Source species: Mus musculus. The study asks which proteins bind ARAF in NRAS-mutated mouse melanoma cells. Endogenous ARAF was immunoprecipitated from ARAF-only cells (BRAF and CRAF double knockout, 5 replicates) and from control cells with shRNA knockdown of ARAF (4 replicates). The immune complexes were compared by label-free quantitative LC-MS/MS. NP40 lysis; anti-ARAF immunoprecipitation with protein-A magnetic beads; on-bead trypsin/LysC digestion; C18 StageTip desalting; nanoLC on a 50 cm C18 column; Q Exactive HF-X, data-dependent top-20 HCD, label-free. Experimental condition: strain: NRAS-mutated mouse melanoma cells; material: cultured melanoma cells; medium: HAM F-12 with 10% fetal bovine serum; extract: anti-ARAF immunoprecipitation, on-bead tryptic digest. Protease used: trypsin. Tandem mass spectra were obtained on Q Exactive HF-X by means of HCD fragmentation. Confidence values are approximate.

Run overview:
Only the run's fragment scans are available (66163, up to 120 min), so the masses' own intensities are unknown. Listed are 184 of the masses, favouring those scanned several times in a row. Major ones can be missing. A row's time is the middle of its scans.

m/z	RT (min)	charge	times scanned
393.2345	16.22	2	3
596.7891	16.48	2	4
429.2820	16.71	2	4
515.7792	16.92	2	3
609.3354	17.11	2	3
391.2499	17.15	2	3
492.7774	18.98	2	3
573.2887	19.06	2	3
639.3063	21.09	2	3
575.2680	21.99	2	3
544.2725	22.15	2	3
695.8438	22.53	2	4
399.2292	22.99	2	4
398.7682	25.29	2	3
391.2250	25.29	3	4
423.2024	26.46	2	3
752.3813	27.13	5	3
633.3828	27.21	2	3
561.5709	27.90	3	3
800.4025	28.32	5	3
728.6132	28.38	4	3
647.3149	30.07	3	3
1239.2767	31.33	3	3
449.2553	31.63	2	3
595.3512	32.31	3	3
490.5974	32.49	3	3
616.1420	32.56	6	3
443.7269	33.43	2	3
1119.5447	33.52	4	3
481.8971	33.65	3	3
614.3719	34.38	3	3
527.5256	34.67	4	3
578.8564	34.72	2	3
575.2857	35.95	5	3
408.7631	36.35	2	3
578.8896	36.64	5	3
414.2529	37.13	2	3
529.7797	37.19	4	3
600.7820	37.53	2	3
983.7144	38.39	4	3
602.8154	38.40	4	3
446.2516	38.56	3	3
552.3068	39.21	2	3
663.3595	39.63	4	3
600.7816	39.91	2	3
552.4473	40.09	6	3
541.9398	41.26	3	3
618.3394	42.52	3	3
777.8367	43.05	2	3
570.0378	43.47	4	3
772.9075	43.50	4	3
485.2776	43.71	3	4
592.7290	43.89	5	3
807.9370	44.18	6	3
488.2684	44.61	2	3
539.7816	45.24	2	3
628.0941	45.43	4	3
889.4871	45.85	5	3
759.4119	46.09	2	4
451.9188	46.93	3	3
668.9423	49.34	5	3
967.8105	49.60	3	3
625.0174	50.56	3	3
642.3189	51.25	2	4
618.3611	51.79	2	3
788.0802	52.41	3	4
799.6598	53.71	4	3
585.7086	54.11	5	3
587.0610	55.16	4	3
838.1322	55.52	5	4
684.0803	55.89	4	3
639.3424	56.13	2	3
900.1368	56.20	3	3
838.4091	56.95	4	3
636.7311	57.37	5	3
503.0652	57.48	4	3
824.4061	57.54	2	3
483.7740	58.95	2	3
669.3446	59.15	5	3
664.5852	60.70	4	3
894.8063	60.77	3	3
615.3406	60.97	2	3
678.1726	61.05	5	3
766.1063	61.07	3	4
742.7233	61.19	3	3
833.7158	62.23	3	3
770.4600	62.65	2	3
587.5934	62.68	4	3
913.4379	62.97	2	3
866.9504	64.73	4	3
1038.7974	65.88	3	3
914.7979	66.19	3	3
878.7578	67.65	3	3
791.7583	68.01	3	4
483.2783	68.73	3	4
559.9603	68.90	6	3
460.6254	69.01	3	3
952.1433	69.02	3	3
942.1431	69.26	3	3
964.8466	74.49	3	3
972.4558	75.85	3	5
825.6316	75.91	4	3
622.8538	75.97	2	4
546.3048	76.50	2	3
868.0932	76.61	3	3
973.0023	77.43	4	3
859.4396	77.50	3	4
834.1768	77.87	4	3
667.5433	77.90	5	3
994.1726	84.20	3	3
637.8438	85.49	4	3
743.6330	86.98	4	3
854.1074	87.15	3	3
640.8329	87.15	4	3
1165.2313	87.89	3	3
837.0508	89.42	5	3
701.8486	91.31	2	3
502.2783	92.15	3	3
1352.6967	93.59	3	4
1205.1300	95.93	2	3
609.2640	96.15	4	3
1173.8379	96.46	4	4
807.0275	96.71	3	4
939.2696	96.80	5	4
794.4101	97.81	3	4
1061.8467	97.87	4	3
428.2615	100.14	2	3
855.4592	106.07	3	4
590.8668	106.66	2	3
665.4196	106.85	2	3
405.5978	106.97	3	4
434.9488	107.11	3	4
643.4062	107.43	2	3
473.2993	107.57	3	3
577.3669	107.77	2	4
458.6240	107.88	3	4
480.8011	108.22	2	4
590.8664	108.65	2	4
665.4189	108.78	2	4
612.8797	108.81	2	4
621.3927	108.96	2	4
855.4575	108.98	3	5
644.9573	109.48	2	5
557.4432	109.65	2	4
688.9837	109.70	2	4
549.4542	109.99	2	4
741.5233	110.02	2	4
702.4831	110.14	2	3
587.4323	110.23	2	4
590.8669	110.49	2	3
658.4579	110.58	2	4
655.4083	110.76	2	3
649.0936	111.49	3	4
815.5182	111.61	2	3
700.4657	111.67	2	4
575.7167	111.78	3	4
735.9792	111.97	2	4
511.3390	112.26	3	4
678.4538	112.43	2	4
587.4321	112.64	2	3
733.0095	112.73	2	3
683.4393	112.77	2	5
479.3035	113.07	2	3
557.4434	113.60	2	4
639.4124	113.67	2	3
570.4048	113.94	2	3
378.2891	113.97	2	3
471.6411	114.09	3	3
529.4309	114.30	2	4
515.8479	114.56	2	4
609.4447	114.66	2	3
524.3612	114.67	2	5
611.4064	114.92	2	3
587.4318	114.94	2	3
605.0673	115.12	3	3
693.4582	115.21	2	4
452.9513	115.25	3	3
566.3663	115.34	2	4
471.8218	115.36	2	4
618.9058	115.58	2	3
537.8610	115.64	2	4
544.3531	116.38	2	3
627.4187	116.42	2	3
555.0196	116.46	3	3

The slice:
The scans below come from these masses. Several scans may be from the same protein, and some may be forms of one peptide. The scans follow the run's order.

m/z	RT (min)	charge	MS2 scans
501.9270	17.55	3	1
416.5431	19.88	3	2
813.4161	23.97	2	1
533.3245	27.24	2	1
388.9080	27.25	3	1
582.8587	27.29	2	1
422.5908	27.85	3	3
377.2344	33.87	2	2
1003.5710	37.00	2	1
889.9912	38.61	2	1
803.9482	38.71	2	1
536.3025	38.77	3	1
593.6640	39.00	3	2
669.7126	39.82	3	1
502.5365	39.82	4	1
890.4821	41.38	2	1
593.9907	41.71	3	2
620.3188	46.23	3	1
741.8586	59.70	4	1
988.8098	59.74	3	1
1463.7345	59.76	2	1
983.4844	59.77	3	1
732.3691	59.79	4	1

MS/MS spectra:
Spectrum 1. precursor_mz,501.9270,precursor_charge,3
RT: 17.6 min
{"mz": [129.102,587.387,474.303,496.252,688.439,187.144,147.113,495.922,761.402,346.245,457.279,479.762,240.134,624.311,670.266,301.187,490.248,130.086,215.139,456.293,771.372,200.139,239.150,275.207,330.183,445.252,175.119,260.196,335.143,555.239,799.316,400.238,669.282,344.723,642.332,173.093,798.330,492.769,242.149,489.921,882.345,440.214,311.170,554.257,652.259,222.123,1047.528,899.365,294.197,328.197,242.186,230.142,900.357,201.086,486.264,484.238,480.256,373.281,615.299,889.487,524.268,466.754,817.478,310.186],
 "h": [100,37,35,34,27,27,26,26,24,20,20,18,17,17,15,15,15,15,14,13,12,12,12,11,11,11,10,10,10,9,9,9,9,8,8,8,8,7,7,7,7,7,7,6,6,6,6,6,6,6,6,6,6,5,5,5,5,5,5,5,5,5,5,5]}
Ion assignments: y1 147.11 | y2 275.21 | y3 346.25 | y4 474.30 | y5 587.39 | y5(2+) 294.20 | y6 688.44 | y6(2+) 344.72 | y7 817.48 | y8(2+) 466.75 | y9 1047.53 | y9(2+) 524.27 | y11(2+) 624.31 | b3 328.20 | y1-H2O 129.10 | y1-NH3 130.09 | y4-H2O 456.29 | y4-NH3 457.28 | y7-H2O(2+) 400.24 | y11-H2O(2+) 615.30 | b2-H2O 239.15 | b2-NH3 240.13 | b3-H2O 310.19 | b3-NH3 311.17 | b4-NH3 440.21 | b5-H2O 554.26 | b5-NH3 555.24 | b6-H2O 669.28 | b6-NH3 670.27 | b6-H2O(2+) 335.14 | b7-H2O 798.33 | b7-NH3 799.32 | b8-H2O 899.37 | b8-NH3 900.36 | parent-H2O(3+) 495.92 | parent-NH3(3+) 496.25 | int AE-CO 173.09 | int TL-CO 187.14 | int KA 200.14 | int AE 201.09 | int TL 215.14 | int LQ 242.15
Sequence: QKAEDDETLQAKK, probability 0.99
Protein: Treacle protein (Tcof1, O08784)

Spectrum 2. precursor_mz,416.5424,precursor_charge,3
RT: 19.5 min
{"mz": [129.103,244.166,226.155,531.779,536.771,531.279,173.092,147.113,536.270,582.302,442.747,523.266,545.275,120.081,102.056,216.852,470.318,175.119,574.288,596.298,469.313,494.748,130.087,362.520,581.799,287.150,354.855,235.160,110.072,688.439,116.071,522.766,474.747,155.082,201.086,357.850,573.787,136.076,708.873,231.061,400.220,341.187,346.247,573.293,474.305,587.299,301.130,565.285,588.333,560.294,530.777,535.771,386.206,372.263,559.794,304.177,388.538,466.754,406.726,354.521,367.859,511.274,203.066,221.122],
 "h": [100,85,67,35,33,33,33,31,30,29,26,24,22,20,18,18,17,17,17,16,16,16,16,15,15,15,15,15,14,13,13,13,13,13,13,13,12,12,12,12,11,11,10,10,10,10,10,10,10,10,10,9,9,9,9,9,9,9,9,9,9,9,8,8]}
Compared with scan 1, the neutral mass is about 256.15 Da lighter. Recurring here: scan 1's y1, y3, y4, y6 and y8(2+).
Ion assignments: y1 147.11 | y3 346.25 | y4 474.31 | y6 688.44 | y8(2+) 466.75 | b2 201.09 | y1-H2O 129.10 | y1-NH3 130.09 | a2 173.09 | imm E 102.06
Sequence: AEDDETLQAKK, probability 0.90
Protein: Treacle protein (Tcof1, O08784)

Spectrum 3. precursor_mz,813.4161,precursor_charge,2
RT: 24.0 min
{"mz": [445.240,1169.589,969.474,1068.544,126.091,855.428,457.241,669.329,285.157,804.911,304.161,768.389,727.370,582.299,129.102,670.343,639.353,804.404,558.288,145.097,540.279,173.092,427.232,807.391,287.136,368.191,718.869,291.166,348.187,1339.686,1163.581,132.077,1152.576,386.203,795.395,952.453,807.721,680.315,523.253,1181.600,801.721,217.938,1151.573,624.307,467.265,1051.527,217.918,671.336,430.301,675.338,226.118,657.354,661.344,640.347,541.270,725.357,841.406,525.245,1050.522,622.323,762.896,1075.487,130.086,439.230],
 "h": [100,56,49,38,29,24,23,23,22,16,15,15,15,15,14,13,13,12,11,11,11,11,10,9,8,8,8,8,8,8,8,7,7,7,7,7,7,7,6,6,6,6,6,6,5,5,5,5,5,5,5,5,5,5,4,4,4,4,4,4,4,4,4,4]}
Ion assignments: y3 291.17 | y4 348.19 | y5 445.24 | y6 582.30 | y7 669.33 | y8 768.39 | y9 855.43 | y10 969.47 | y11 1068.54 | y12 1169.59 | y13 1339.69 | y13(2+) 670.34 | y14(2+) 727.37 | y15(2+) 762.90 | b2 173.09 | b3 287.14 | b4 457.24 | b5 558.29 | b6 657.35 | b11 1181.60 | y1-H2O 129.10 | y1-NH3 130.09 | y5-H2O 427.23 | y10-NH3 952.45 | y11-H2O 1050.52 | y11-NH3 1051.53 | y12-H2O 1151.57 | y12-NH3 1152.58 | y13-H2O(2+) 661.34 | y14-NH3(2+) 718.87 | b4-H2O 439.23 | b5-H2O 540.28 | b6-H2O 639.35 | b8-NH3 841.41 | b11-H2O 1163.58 | a2 145.10 | parent-H2O(2+) 804.40 | parent-NH3(2+) 804.91 | int NK(+42.01) 285.16 | int NK(+42.01)T-H2O 368.19 | int NK(+42.01)T 386.20 | imm K(ac)-NH3 126.09
Sequence: TANK(+42.01)TVNSVSHPGSGK, probability 0.90
Protein: Treacle protein (Tcof1, O08784)

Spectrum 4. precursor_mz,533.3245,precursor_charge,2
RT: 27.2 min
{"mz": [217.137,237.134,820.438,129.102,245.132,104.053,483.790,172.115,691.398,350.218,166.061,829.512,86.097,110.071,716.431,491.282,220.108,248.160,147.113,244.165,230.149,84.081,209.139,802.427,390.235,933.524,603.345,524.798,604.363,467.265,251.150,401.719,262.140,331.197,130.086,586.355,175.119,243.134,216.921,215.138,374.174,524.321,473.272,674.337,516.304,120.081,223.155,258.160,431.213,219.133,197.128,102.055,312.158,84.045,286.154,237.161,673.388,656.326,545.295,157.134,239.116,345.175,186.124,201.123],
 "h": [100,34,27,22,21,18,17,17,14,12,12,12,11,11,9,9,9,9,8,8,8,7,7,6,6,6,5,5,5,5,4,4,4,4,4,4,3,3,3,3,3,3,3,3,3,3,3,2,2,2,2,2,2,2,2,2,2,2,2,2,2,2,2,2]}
Ion assignments: y1 147.11 | y2 244.17 | y3 331.20 | y6 603.35 | y7 716.43 | y8 829.51 | y9(2+) 483.79 | b2 237.13 | b3 350.22 | y1-H2O 129.10 | y1-NH3 130.09 | a2 209.14 | parent-H2O(2+) 524.32 | imm K-NH3 84.08 | imm L/I 86.10 | imm H 110.07
Sequence: VHLLSGKSPK, probability 0.99
Protein: Treacle protein (Tcof1, O08784)

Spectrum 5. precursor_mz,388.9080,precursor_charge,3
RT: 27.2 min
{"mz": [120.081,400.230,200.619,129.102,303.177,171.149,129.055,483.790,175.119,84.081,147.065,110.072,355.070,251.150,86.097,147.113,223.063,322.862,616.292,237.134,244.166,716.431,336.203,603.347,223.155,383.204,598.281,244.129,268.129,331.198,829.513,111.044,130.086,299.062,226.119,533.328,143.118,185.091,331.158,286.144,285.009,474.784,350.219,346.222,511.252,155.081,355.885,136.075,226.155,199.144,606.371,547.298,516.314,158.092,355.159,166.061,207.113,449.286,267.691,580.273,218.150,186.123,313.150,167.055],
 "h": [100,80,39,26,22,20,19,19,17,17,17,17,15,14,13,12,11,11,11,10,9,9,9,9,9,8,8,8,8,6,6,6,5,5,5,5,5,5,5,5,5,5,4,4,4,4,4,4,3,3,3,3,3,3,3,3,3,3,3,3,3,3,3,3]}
Relative to scan 4, this peptide measures about 99.07 Da heavier. The peaks in common include scan 4's y1, y2, y3, y6, y7, y8 and y9(2+). Moved by the same mass: scan 4's b2 to 336.20 (b3 here), b3 to 449.29 (b4 here).
Ion assignments: y1 147.11 | y2 244.17 | y3 331.20 | y5 516.31 | y6 603.35 | y7 716.43 | y8 829.51 | y9(2+) 483.79 | y9(3+) 322.86 | y10(2+) 533.33 | y10(3+) 355.89 | b2 199.14 | b3 336.20 | b4 449.29 | y1-H2O 129.10 | y1-NH3 130.09 | y2-H2O 226.16 | y9-H2O(2+) 474.78 | a2 171.15 | int VHL 350.22 | imm K-NH3 84.08 | imm L/I 86.10 | imm H 110.07
Sequence: VVHLLSGKSPK, probability 0.99
Protein: Treacle protein (Tcof1, O08784)

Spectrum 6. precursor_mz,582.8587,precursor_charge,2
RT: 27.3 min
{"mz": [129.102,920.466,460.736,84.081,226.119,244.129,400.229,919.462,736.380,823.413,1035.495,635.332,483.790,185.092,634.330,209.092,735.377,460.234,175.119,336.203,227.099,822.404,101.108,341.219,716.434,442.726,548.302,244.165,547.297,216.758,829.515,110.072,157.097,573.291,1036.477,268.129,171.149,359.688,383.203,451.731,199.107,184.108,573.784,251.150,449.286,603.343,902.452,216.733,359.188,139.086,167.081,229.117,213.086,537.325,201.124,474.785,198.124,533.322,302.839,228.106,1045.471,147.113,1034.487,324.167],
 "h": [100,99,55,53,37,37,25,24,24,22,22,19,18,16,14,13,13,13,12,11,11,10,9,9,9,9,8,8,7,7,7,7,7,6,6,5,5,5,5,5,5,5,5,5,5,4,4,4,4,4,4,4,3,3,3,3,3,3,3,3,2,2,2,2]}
The same neutral mass as scan 5, in a different charge state and at about the same time. Shared peaks include that scan's b4, y1, y2, y6, y7, y8, y9(2+) and y10(2+).
Ion assignments: y1 147.11 | y2 244.17 | y6 603.34 | y7 716.43 | y8 829.52 | y9(2+) 483.79 | y10(2+) 533.32 | b3 336.20 | b4 449.29 | y1-H2O 129.10 | y9-H2O(2+) 474.79 | a2 171.15 | imm K-NH3 84.08 | imm K 101.11 | imm H 110.07
Sequence: VVHLLSGKSPK, probability 0.90
Protein: Treacle protein (Tcof1, O08784)

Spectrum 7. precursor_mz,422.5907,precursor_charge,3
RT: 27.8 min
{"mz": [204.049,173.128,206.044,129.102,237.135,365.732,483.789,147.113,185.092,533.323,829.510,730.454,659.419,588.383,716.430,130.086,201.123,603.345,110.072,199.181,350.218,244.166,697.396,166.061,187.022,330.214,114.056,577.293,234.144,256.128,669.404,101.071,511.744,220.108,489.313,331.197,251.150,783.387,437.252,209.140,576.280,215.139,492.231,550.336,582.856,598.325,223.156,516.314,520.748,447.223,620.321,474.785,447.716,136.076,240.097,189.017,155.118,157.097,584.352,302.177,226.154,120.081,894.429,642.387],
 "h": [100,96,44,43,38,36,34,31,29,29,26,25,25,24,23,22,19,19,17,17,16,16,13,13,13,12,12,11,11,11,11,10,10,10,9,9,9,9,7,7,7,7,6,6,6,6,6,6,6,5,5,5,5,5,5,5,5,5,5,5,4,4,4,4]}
Compared with scan 6, this peptide measures about 101.05 Da heavier. Shared peaks include scan 6's y1, y2, y6, y7, y8, y9(2+) and y10(2+). Shifted by that mass: that scan's b3 to 437.25 (b4 here), b4 to 550.34 (b5 here).
Ion assignments: y1 147.11 | y2 244.17 | y3 331.20 | y5 516.31 | y6 603.35 | y6(2+) 302.18 | y7 716.43 | y8 829.51 | y9(2+) 483.79 | y10(2+) 533.32 | y11(2+) 582.86 | b2 201.12 | b4 437.25 | b5 550.34 | y1-H2O 129.10 | y1-NH3 130.09 | y2-H2O 226.15 | y3-H2O(2+) 157.10 | y9-H2O(2+) 474.79 | a2 173.13 | int VHL 350.22 | imm H 110.07
Sequence: TVVHLLSGKSPK, probability 0.99
Protein: Treacle protein (Tcof1, O08784)

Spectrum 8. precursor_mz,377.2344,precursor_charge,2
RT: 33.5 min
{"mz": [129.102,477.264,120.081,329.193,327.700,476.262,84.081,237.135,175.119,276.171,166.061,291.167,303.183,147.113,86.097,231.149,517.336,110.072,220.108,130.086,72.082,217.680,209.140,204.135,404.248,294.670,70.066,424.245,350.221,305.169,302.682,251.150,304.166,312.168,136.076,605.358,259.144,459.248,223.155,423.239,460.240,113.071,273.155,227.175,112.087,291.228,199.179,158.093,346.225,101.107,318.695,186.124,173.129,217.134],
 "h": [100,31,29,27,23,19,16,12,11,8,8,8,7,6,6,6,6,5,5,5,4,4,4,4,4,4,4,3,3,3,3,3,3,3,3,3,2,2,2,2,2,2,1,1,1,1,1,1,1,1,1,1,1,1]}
Relative to scan 4, the neutral mass is about 312.18 Da lighter. The peaks in common include scan 4's b2, b3 and y1. Shifted by that mass, divided by the ion's charge: that scan's y6 to 291.17 (y3 here), y7 to 404.25 (y4 here), y8 to 517.34 (y5 here), y9(2+) to 327.70 (y6(2+) here).
Ion assignments: y1 147.11 | y2 204.14 | y3 291.17 | y4 404.25 | y5 517.34 | y6(2+) 327.70 | b2 237.14 | b3 350.22 | y1-H2O 129.10 | y1-NH3 130.09 | y2-H2O 186.12 | y3-H2O 273.16 | y6-H2O(2+) 318.70 | a2 209.14 | imm V 72.08 | imm K-NH3 84.08 | imm L/I 86.10 | imm K 101.11 | imm H 110.07
Sequence: VHLLSGK, probability 0.99
Protein: Treacle protein (Tcof1, O08784)

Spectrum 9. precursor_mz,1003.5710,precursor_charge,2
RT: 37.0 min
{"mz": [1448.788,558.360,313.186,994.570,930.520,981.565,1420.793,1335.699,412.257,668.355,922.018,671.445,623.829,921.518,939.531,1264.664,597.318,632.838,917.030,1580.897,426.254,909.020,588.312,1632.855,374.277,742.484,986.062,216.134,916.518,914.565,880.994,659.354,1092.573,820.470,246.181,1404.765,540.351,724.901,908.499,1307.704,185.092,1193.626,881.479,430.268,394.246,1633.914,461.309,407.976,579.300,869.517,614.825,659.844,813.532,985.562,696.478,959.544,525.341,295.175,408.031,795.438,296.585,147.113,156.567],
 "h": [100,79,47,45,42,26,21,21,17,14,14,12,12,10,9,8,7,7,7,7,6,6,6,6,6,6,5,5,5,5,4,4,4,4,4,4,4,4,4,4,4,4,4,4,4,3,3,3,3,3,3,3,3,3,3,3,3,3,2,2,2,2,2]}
Ion assignments: y1 147.11 | y2 246.18 | y3 374.28 | y4 461.31 | y5 558.36 | y6 671.45 | y7 742.48 | y9 914.57 | y16 1580.90 | b8 820.47 | b11 1092.57 | b12 1193.63 | b12(2+) 597.32 | b13 1264.66 | b13(2+) 632.84 | b14 1335.70 | b14(2+) 668.36 | b15 1448.79 | b15(2+) 724.90 | b17 1632.86 | b18(2+) 880.99 | b19(2+) 930.52 | y5-H2O 540.35 | y18-NH3(2+) 909.02 | y19-NH3(2+) 959.54 | b12-H2O(2+) 588.31 | b13-H2O(2+) 623.83 | b14-H2O(2+) 659.35 | b14-NH3(2+) 659.84 | b19-H2O(2+) 921.52 | b19-NH3(2+) 922.02 | a14 1307.70 | a15 1420.79 | parent-H2O(2+) 994.57 | int PS 185.09 | int SK 216.13 | int PSK-H2O 295.18 | int PSK 313.19 | int PSKV 412.26
Sequence: ATPRPTPVNSATAALPSKVK, probability 0.99
Protein: Treacle protein (Tcof1, O08784)

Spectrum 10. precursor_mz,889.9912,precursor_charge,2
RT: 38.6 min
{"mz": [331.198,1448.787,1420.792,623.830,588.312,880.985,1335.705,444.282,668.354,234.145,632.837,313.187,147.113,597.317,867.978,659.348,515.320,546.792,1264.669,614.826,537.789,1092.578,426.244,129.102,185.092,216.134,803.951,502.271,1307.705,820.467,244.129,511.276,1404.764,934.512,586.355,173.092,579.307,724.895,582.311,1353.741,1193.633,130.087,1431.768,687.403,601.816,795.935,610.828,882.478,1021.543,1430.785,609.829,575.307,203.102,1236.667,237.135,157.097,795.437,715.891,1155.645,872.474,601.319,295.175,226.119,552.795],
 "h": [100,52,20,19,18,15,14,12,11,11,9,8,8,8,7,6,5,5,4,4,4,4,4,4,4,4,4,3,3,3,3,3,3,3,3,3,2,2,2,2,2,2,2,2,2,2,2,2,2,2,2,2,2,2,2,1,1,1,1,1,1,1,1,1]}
Relative to scan 9, the neutral mass is about 227.16 Da lighter. Recurring here: that scan's b12(2+), b13, b13(2+), b14, b14(2+), b15, b15(2+) and y1. Shifted by that mass: scan 9's y4 to 234.15 (y2 here), y5 to 331.20 (y3 here), y6 to 444.28 (y4 here), y7 to 515.32 (y5 here), y9 to 687.40 (y7 here).
Ion assignments: y1 147.11 | y2 234.15 | y3 331.20 | y4 444.28 | y5 515.32 | y6 586.36 | y7 687.40 | y12 1155.65 | y14 1353.74 | y16(2+) 803.95 | b2 173.09 | b4 426.24 | b8 820.47 | b9 934.51 | b10 1021.54 | b10(2+) 511.28 | b11 1092.58 | b11(2+) 546.79 | b12 1193.63 | b12(2+) 597.32 | b13 1264.67 | b13(2+) 632.84 | b14 1335.71 | b14(2+) 668.35 | b15 1448.79 | b15(2+) 724.90 | y1-H2O 129.10 | y1-NH3 130.09 | y2-H2O 216.13 | y3-H2O 313.19 | y16-NH3(2+) 795.44 | b10-H2O(2+) 502.27 | b11-H2O(2+) 537.79 | b12-H2O(2+) 588.31 | b13-H2O(2+) 623.83 | b14-H2O(2+) 659.35 | b15-H2O 1430.79 | b15-NH3 1431.77 | b15-H2O(2+) 715.89 | a13 1236.67 | a14 1307.71 | a15 1420.79 | parent-H2O(2+) 880.99 | int PS-CO 157.10 | int PS 185.09 | int ATA-H2O 226.12 | int ATA 244.13 | y16-NH3(2+) isotope 795.94
Sequence: ATPRPTPVNSATAALPSK, probability 0.99
Protein: Treacle protein (Tcof1, O08784)

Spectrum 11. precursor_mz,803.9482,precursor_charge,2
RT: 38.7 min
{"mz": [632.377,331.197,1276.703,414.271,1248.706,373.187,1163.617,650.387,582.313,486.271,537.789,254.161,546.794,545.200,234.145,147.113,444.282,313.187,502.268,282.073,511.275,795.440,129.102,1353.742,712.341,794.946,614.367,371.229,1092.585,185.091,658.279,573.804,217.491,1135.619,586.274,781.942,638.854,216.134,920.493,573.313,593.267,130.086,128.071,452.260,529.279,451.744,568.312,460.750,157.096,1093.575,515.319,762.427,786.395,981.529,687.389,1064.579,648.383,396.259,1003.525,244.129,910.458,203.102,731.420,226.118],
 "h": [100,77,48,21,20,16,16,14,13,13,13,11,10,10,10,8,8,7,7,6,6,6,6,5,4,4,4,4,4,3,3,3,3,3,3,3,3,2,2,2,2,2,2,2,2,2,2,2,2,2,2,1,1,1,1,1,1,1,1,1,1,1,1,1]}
Against scan 10, the neutral mass is about 172.09 Da lighter. The peaks in common include scan 10's y1, y2, y3, y4, y5 and y14. Shifted by that mass, divided by the ion's charge: scan 10's b4 to 254.16 (b2 here), b8 to 648.38 (b6 here), b9 to 762.43 (b7 here), b11 to 920.49 (b9 here), b11(2+) to 460.75 (b9(2+) here).
Ion assignments: y1 147.11 | y2 234.15 | y3 331.20 | y4 444.28 | y5 515.32 | y14 1353.74 | b2 254.16 | b4 452.26 | b6 648.38 | b7 762.43 | b9 920.49 | b9(2+) 460.75 | b10(2+) 511.28 | b11 1092.59 | b11(2+) 546.79 | b12 1163.62 | b12(2+) 582.31 | b13 1276.70 | b13(2+) 638.85 | y1-H2O 129.10 | y1-NH3 130.09 | y2-H2O 216.13 | y3-H2O 313.19 | b9-H2O(2+) 451.74 | b10-H2O 1003.53 | b10-H2O(2+) 502.27 | b11-H2O(2+) 537.79 | b12-H2O(2+) 573.31 | b12-NH3(2+) 573.80 | a11 1064.58 | a12 1135.62 | a13 1248.71 | parent-H2O(2+) 794.95 | parent-NH3(2+) 795.44 | int PS-CO 157.10 | int PS 185.09 | int ATA-H2O 226.12 | int ATA 244.13
Sequence: PRPTPVNSATAALPSK, probability 0.99
Protein: Treacle protein (Tcof1, O08784)

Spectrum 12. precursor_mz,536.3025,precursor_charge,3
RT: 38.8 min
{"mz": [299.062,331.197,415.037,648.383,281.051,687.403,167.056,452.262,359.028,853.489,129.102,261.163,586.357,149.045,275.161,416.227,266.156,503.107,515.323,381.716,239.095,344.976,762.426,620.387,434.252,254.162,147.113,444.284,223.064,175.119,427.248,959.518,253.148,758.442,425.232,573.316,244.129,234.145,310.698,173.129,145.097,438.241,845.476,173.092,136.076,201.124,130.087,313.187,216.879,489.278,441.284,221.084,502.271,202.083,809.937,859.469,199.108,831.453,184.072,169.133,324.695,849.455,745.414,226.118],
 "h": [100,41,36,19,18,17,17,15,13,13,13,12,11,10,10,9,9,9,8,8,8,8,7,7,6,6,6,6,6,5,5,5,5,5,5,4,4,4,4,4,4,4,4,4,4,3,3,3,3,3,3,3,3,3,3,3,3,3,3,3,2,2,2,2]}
The same neutral mass as scan 11, in a different charge state and at about the same time. Shared peaks include that scan's b4, b6, b7, y1, y2, y3, y4 and y5.
Ion assignments: y1 147.11 | y2 234.15 | y3 331.20 | y4 444.28 | y5 515.32 | y6 586.36 | y7 687.40 | y8 758.44 | y9 845.48 | y10 959.52 | b2 254.16 | b4 452.26 | b5(2+) 275.16 | b6 648.38 | b6(2+) 324.70 | b7 762.43 | b7(2+) 381.72 | b8 849.46 | b8(2+) 425.23 | y1-H2O 129.10 | y1-NH3 130.09 | y3-H2O 313.19 | b4-H2O 434.25 | b5-H2O(2+) 266.16 | b8-H2O 831.45 | b8-H2O(2+) 416.23 | b10-H2O(2+) 502.27 | a6 620.39 | int AT-CO 145.10 | int AT 173.09 | int NS-H2O 184.07 | int PT 199.11 | int NS 202.08 | int ATA-H2O 226.12 | int ATA 244.13
Sequence: PRPTPVNSATAALPSK, probability 0.99
Protein: Treacle protein (Tcof1, O08784)

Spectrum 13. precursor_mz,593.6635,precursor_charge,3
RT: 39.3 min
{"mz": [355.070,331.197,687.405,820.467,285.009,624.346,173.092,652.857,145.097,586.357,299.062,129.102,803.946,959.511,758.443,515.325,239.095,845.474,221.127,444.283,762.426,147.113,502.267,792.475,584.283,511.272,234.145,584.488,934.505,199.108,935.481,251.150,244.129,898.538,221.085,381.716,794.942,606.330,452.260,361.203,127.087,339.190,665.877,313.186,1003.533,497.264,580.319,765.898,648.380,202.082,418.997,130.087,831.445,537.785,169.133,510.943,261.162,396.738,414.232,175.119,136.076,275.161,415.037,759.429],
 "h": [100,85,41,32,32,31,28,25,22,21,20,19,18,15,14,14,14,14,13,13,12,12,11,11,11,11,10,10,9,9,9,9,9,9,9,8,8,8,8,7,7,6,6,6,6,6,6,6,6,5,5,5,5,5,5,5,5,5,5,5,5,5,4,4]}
The same neutral mass as scan 10, in a different charge state. The peaks in common include scan 10's y1, y2, y3, y4, y5, y6, y7 and y16(2+).
Ion assignments: y1 147.11 | y2 234.15 | y3 331.20 | y4 444.28 | y5 515.33 | y6 586.36 | y7 687.41 | y8 758.44 | y9 845.47 | y10 959.51 | y16(2+) 803.95 | b2 173.09 | b6 624.35 | b7(2+) 361.20 | b8 820.47 | b9 934.51 | b10(2+) 511.27 | y1-H2O 129.10 | y1-NH3 130.09 | y3-H2O 313.19 | y9-H2O(2+) 414.23 | y16-H2O(2+) 794.94 | b6-H2O 606.33 | b10-H2O 1003.53 | b10-H2O(2+) 502.27 | b11-H2O(2+) 537.79 | a2 145.10 | a8 792.48 | int TP 199.11 | int NS 202.08 | int ATA 244.13 | int TPRP 452.26 | int PRPTPV 648.38
Sequence: ATPRPTPVNSATAALPSK, probability 0.99
Protein: Treacle protein (Tcof1, O08784)

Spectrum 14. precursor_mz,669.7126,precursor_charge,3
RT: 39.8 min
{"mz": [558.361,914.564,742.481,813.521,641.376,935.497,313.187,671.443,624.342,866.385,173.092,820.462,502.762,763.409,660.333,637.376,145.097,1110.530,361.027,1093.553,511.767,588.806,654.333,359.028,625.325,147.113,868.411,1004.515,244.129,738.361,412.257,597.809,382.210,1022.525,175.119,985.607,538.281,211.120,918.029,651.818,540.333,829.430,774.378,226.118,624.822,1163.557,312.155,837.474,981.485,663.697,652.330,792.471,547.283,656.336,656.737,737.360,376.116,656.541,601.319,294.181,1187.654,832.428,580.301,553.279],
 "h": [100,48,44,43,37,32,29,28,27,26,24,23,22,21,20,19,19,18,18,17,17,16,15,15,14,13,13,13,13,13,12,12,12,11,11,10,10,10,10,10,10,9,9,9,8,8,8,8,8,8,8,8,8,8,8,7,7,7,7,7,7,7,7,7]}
Against scan 9, the neutral mass is about 0.99 Da heavier. The peaks in common include scan 9's b8, y1, y5, y6, y7 and y9. Moved by the same mass, divided by the ion's charge: scan 9's b11 to 1093.55, b12(2+) to 597.81.
Ion assignments: y1 147.11 | y5 558.36 | y6 671.44 | y7 742.48 | y8 813.52 | y9 914.56 | y10 985.61 | y12 1187.65 | y18(2+) 918.03 | b2 173.09 | b6 624.34 | b8 820.46 | b9 935.50 | b10 1022.53 | b10(2+) 511.77 | b11 1093.55 | b11(2+) 547.28 | b12(2+) 597.81 | b10-H2O 1004.52 | b10-H2O(2+) 502.76 | b11-H2O(2+) 538.28 | b12-H2O(2+) 588.81 | b13-NH3(2+) 624.82 | b14-NH3(2+) 660.33 | a2 145.10 | a8 792.47 | int ATA-H2O 226.12 | int ATA 244.13 | int PVN(+0.98) 312.16 | int PSK 313.19 | int PSKV 412.26
Sequence: ATPRPTPVN(+0.98)SATAALPSKVK, probability 0.99
Protein: Treacle protein (Tcof1, O08784)

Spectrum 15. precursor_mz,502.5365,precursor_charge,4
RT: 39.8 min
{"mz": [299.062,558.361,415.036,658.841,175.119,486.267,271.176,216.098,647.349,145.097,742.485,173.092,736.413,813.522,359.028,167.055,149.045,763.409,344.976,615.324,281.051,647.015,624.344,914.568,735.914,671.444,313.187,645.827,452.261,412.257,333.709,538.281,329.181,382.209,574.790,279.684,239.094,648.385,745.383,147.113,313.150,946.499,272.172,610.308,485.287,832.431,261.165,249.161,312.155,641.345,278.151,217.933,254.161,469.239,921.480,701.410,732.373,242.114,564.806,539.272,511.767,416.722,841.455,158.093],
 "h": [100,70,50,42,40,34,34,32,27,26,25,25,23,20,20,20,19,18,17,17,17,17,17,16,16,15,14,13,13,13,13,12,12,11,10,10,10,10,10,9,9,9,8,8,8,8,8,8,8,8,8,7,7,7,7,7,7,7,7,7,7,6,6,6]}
The same neutral mass as scan 14, in a different charge state and at about the same time. Recurring here: that scan's b6, b10(2+), y1, y5, y6, y7, y8 and y9.
Ion assignments: y1 147.11 | y5 558.36 | y5(2+) 279.68 | y6 671.44 | y7 742.49 | y8 813.52 | y9 914.57 | b2 173.09 | b6 624.34 | b10(2+) 511.77 | b11-H2O(2+) 538.28 | a2 145.10 | int PVN(+0.98) 312.16 | int PSK 313.19 | int PSKV 412.26 | int TPRP 452.26 | int PRPTPV 648.39
Sequence: ATPRPTPVN(+0.98)SATAALPSKVK, probability 0.85
Protein: Treacle protein (Tcof1, O08784)

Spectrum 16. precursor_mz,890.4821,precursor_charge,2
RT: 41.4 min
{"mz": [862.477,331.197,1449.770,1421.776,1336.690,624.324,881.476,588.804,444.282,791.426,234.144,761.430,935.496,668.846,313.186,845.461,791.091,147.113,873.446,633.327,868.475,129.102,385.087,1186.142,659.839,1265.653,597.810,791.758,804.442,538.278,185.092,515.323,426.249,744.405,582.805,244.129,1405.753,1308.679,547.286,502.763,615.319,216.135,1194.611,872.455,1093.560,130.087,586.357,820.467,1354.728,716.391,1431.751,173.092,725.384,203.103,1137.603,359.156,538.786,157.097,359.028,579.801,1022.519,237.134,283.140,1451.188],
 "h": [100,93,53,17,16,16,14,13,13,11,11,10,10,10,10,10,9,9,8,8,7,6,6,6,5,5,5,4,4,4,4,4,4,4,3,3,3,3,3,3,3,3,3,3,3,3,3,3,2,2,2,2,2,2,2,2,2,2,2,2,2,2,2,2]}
Relative to scan 13, this peptide measures about 0.98 Da heavier. Shared peaks include scan 13's b2, b8, y1, y2, y3, y4, y5 and y6. Shifted by that mass, divided by the ion's charge: that scan's b9 to 935.50, y16(2+) to 804.44.
Ion assignments: y1 147.11 | y2 234.14 | y3 331.20 | y4 444.28 | y5 515.32 | y6 586.36 | y14 1354.73 | y16(2+) 804.44 | b2 173.09 | b4 426.25 | b8 820.47 | b9 935.50 | b10 1022.52 | b11 1093.56 | b11(2+) 547.29 | b12 1194.61 | b12(2+) 597.81 | b13 1265.65 | b13(2+) 633.33 | b14 1336.69 | b14(2+) 668.85 | b15 1449.77 | b15(2+) 725.38 | y1-H2O 129.10 | y1-NH3 130.09 | y2-H2O 216.14 | y3-H2O 313.19 | b10-H2O(2+) 502.76 | b11-H2O(2+) 538.28 | b12-H2O(2+) 588.80 | b13-H2O(2+) 624.32 | b14-H2O(2+) 659.84 | b15-H2O 1431.75 | b15-H2O(2+) 716.39 | a15 1421.78 | parent-H2O(2+) 881.48 | int PS-CO 157.10 | int PS 185.09 | int ATA 244.13
Sequence: ATPRPTPVN(+0.98)SATAALPSK, probability 0.99
Protein: Treacle protein (Tcof1, O08784)

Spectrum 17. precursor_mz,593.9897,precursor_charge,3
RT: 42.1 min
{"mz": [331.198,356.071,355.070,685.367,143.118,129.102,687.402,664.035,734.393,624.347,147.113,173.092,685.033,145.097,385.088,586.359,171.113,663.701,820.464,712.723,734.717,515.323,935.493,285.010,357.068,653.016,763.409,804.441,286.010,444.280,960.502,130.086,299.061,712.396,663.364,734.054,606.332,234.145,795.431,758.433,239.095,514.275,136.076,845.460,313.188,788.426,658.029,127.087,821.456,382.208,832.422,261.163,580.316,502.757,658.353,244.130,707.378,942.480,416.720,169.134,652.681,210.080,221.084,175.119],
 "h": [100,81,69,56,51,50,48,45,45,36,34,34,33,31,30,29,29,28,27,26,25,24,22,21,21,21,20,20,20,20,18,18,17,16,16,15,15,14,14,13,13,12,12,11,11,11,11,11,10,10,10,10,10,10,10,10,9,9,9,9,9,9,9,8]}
The same neutral mass as scan 16, at another charge. The peaks in common include that scan's b9, y1, y2, y3, y4, y5, y6 and y16(2+).
Ion assignments: y1 147.11 | y2 234.15 | y3 331.20 | y4 444.28 | y5 515.32 | y6 586.36 | y7 687.40 | y8 758.43 | y10 960.50 | y16(2+) 804.44 | b2 173.09 | b6 624.35 | b8 820.46 | b9 935.49 | y1-H2O 129.10 | y1-NH3 130.09 | y3-H2O 313.19 | y10-H2O 942.48 | y16-H2O(2+) 795.43 | b6-H2O 606.33 | b10-H2O(2+) 502.76 | a2 145.10 | int ATA 244.13
Sequence: ATPRPTPVN(+0.98)SATAALPSK, probability 0.99
Protein: Treacle protein (Tcof1, O08784)

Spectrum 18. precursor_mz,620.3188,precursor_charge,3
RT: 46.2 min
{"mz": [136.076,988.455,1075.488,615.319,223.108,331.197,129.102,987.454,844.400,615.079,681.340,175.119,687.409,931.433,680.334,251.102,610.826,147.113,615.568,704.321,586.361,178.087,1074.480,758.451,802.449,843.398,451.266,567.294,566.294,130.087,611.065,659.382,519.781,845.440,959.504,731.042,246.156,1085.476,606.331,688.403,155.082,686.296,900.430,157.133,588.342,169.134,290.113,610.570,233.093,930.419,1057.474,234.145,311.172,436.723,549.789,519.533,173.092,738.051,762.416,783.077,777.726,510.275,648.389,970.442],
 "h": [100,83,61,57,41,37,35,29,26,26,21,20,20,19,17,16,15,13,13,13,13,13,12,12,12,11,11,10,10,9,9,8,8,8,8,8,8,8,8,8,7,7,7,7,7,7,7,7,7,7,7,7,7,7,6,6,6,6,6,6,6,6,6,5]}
Relative to scan 13, this peptide measures about 79.97 Da heavier. Shared peaks include that scan's b2, y1, y2, y3, y6, y7, y8 and y10. Moved by the same mass: that scan's b6 to 704.32, b8 to 900.43.
Ion assignments: y1 147.11 | y2 234.15 | y3 331.20 | y6 586.36 | y7 687.41 | y8 758.45 | y10 959.50 | b2 173.09 | b6 704.32 | b8 900.43 | y1-H2O 129.10 | y1-NH3 130.09 | b2-H2O 155.08 | b6-H3PO4 606.33 | b6-H2O 686.30 | b8-H3PO4 802.45
Sequence: ATPRPT(+79.97)PVNSATAALPSK, probability 0.55; else AT(+79.97)PRPTPVNSATAALPSK, probability 0.40
Protein: Treacle protein (Tcof1, O08784)

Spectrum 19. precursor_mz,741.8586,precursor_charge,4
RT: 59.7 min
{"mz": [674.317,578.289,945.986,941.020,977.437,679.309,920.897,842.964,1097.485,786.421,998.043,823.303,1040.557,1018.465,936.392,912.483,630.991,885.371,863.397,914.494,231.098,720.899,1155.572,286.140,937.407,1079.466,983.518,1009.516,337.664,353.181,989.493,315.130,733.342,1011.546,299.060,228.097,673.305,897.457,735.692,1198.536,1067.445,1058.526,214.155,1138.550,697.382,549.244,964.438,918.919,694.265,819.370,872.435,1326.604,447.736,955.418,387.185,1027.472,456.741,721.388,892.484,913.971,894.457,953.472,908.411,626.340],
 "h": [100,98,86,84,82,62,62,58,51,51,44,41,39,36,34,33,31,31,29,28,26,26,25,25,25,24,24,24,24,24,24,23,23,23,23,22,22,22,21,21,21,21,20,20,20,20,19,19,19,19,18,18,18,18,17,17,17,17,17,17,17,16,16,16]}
Ion assignments: y17(2+) 885.37 | y18(2+) 920.90 | y19(2+) 977.44 | b6 626.34 | b7 697.38 | b9 912.48 | b9(2+) 456.74 | b10 1011.55 | y20-NH3(2+) 1018.47 | b9-H2O 894.46 | b9-H2O(2+) 447.74
Sequence: KSAEPLANTVLASETEEEGNAQALGPTAK and a calcium ion in place of two protons (+37.947 Da), position not fixed by the fragments, probability 0.40
Protein: Treacle protein (Tcof1, O08784), if the peptide is right

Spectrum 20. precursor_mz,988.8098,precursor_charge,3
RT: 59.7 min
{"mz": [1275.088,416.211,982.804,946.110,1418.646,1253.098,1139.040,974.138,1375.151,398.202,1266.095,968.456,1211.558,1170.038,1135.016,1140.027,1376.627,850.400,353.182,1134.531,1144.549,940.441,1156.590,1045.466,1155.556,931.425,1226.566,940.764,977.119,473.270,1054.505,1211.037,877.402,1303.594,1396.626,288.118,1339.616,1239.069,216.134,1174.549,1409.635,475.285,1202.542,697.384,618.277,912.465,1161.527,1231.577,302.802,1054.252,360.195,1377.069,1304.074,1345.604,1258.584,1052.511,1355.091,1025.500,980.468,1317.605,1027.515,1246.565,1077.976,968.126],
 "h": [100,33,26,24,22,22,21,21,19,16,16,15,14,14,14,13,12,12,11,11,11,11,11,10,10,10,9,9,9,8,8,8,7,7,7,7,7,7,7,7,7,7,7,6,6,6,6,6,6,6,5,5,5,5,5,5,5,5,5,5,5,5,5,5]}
Ion assignments: y5 473.27 | y12 1156.59 | y22(2+) 1134.53 | y23(2+) 1170.04 | y24(2+) 1226.57 | y26(2+) 1339.62 | y27(2+) 1375.15 | y28(2+) 1418.65 | y28(3+) 946.11 | b2 216.13 | b4 416.21 | b7 697.38 | b9 912.47 | b24(2+) 1246.57 | b25(2+) 1275.09 | b28(2+) 1409.64 | y23-NH3(2+) 1161.53 | b4-H2O 398.20 | b25-H2O(2+) 1266.10 | parent-H2O(3+) 982.80 | int SAE 288.12
Sequence: KSAEPLANTVLASETEEEGNAQALGPTAK with a calcium ion in place of two protons (+37.947 Da); the site is not settled, probability 0.40
Protein: Treacle protein (Tcof1, O08784), if the peptide is right

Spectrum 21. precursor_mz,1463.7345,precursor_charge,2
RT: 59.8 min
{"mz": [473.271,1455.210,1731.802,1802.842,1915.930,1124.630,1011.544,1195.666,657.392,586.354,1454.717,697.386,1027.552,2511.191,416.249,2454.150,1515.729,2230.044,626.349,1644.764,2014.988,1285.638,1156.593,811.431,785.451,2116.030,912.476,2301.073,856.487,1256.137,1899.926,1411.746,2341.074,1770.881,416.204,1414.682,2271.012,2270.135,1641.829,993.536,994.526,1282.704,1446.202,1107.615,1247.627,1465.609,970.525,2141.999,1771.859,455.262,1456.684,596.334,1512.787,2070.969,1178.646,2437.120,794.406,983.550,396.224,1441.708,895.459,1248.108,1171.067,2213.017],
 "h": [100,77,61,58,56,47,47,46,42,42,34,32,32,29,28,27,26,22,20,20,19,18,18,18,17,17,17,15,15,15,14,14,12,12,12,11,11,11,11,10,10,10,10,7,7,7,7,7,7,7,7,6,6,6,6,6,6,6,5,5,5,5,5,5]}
Ion assignments: y4 416.25 | y5 473.27 | y6 586.35 | y7 657.39 | y8 785.45 | y9 856.49 | y10 970.53 | y11 1027.55 | y12 1156.59 | y13 1285.64 | y14 1414.68 | y15 1515.73 | y16 1644.76 | y17 1731.80 | y18 1802.84 | y19 1915.93 | y20 2014.99 | y21 2116.03 | b6 626.35 | b7 697.39 | b8 811.43 | b9 912.48 | b10 1011.54 | b11 1124.63 | b12 1195.67 | b13 1282.70 | b14 1411.75 | b15 1512.79 | b16 1641.83 | b17 1770.88 | b18 1899.93 | b20 2070.97 | b21 2142.00 | b23(2+) 1171.07 | b25 2511.19 | y5-H2O 455.26 | y25-NH3(2+) 1247.63 | b8-NH3 794.41 | b9-NH3 895.46 | b10-H2O 993.54 | b10-NH3 994.53 | b11-NH3 1107.62 | b12-NH3 1178.65 | a10 983.55 | parent-H2O(2+) 1454.72 | parent-NH3(2+) 1455.21 | int PLAN 396.22
Sequence: KSAEPLANTVLASETEEEGNAQALGPTAK, probability 0.99
Protein: Treacle protein (Tcof1, O08784)

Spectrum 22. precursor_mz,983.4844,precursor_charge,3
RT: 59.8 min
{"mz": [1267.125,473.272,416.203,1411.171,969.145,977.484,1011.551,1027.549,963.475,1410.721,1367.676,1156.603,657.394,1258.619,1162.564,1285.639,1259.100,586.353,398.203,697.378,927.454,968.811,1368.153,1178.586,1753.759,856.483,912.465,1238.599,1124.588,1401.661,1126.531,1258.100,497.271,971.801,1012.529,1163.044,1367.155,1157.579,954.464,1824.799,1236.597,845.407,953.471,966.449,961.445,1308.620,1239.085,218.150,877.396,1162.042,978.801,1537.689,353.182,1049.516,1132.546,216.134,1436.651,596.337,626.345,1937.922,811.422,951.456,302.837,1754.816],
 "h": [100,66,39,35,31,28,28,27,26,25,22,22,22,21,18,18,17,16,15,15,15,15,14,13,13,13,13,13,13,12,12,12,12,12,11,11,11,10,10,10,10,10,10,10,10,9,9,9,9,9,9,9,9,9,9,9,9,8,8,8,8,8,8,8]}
Relative to scan 21, this peptide measures about 21.98 Da heavier. Shared peaks include scan 21's b10, y5, y6, y7, y9, y11, y12 and y13. Shifted by that mass: scan 21's y14 to 1436.65, y15 to 1537.69, y17 to 1753.76, y18 to 1824.80, y19 to 1937.92.
Ion assignments: y2 218.15 | y5 473.27 | y6 586.35 | y7 657.39 | y9 856.48 | y11 1027.55 | y12 1156.60 | y13 1285.64 | y14 1436.65 | y15 1537.69 | y17 1753.76 | y17(2+) 877.40 | y18 1824.80 | y19 1937.92 | y22(2+) 1126.53 | y23(2+) 1162.04 | y27(2+) 1367.16 | b2 216.13 | b6 626.35 | b7 697.38 | b8 811.42 | b9 912.47 | b10 1011.55 | b18(2+) 961.45 | b24(2+) 1238.60 | b25(2+) 1267.13 | b28(2+) 1401.66 | y25-NH3(2+) 1258.62 | b4-H2O 398.20 | b10-H2O(2+) 497.27 | b25-H2O(2+) 1258.10 | parent-H2O(3+) 977.48 | int PLANTV 596.34
Sequence: KSAEPLANTVLASETEEEGNAQALGPTAK plus a sodium ion in place of a proton (+21.982 Da), site not determined, probability 0.90
Protein: Treacle protein (Tcof1, O08784)

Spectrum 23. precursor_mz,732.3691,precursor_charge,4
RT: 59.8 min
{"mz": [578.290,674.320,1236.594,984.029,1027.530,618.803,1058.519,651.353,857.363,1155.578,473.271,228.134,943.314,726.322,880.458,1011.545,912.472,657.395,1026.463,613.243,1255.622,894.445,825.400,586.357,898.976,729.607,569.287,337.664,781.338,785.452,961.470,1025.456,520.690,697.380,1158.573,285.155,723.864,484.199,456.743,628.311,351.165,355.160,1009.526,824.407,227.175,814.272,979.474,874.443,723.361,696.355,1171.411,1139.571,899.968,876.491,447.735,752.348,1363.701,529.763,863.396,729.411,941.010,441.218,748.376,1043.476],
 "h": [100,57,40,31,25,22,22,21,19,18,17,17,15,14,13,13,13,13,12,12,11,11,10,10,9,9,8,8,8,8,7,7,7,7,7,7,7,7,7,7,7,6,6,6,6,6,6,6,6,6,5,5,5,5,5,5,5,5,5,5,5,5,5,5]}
The same neutral mass as scan 21, at another charge and at about the same time. Shared peaks include scan 21's b7, b9, b10, y5, y6, y7 and y8.
Ion assignments: y5 473.27 | y6 586.36 | y7 657.40 | y8 785.45 | y21(2+) 1058.52 | b7 697.38 | b9 912.47 | b9(2+) 456.74 | b10 1011.55 | y5-H2O(2+) 228.13 | y11-H2O 1009.53 | y12-NH3 1139.57 | b9-H2O(2+) 447.74 | b15-NH3(2+) 748.38
Sequence: KSAEPLANTVLASETEEEGNAQALGPTAK, probability 0.90
Protein: Treacle protein (Tcof1, O08784)

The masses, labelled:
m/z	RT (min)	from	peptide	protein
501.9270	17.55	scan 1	QKAEDDETLQAKK	Tcof1
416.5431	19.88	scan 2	AEDDETLQAKK	Tcof1
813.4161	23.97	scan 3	TANK(+42.01)TVNSVSHPGSGK	Tcof1
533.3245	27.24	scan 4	VHLLSGKSPK	Tcof1
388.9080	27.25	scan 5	VVHLLSGKSPK	Tcof1
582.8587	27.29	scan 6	VVHLLSGKSPK	Tcof1
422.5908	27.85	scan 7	TVVHLLSGKSPK	Tcof1
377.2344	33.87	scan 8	VHLLSGK	Tcof1
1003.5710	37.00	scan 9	ATPRPTPVNSATAALPSKVK	Tcof1
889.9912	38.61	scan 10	ATPRPTPVNSATAALPSK	Tcof1
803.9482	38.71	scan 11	PRPTPVNSATAALPSK	Tcof1
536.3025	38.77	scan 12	PRPTPVNSATAALPSK	Tcof1
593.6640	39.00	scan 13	ATPRPTPVNSATAALPSK	Tcof1
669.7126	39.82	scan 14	ATPRPTPVN(+0.98)SATAALPSKVK	Tcof1
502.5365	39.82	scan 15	ATPRPTPVN(+0.98)SATAALPSKVK	Tcof1
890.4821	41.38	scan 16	ATPRPTPVN(+0.98)SATAALPSK	Tcof1
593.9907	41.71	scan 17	ATPRPTPVN(+0.98)SATAALPSK	Tcof1
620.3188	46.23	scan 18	ATPRPT(+79.97)PVNSATAALPSK (site uncertain)	Tcof1
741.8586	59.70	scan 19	KSAEPLANTVLASETEEEGNAQALGPTAK + a calcium ion in place of two protons (+37.947 Da) (site open) (only a guess)	Tcof1, if the peptide is right
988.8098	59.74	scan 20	KSAEPLANTVLASETEEEGNAQALGPTAK, carrying a calcium ion in place of two protons (+37.947 Da) at an undetermined site (only a guess)	Tcof1, if the peptide is right
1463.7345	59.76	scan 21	KSAEPLANTVLASETEEEGNAQALGPTAK	Tcof1
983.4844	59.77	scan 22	KSAEPLANTVLASETEEEGNAQALGPTAK plus a sodium ion in place of a proton (+21.982 Da), site not determined	Tcof1
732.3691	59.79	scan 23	KSAEPLANTVLASETEEEGNAQALGPTAK	Tcof1

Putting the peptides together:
- Scans 1, 2, 3, 4, 5, 6, 7, 8, 9, 10, 11, 12, 13, 14, 15, 16, 17, 18, 21, 22 and 23: 11 peptides of Treacle protein (Tcof1, O08784). These scans cover residues 63-75, 103-122 and 129-185 of its 1320 residues. Scans 19 and 20 may belong here too.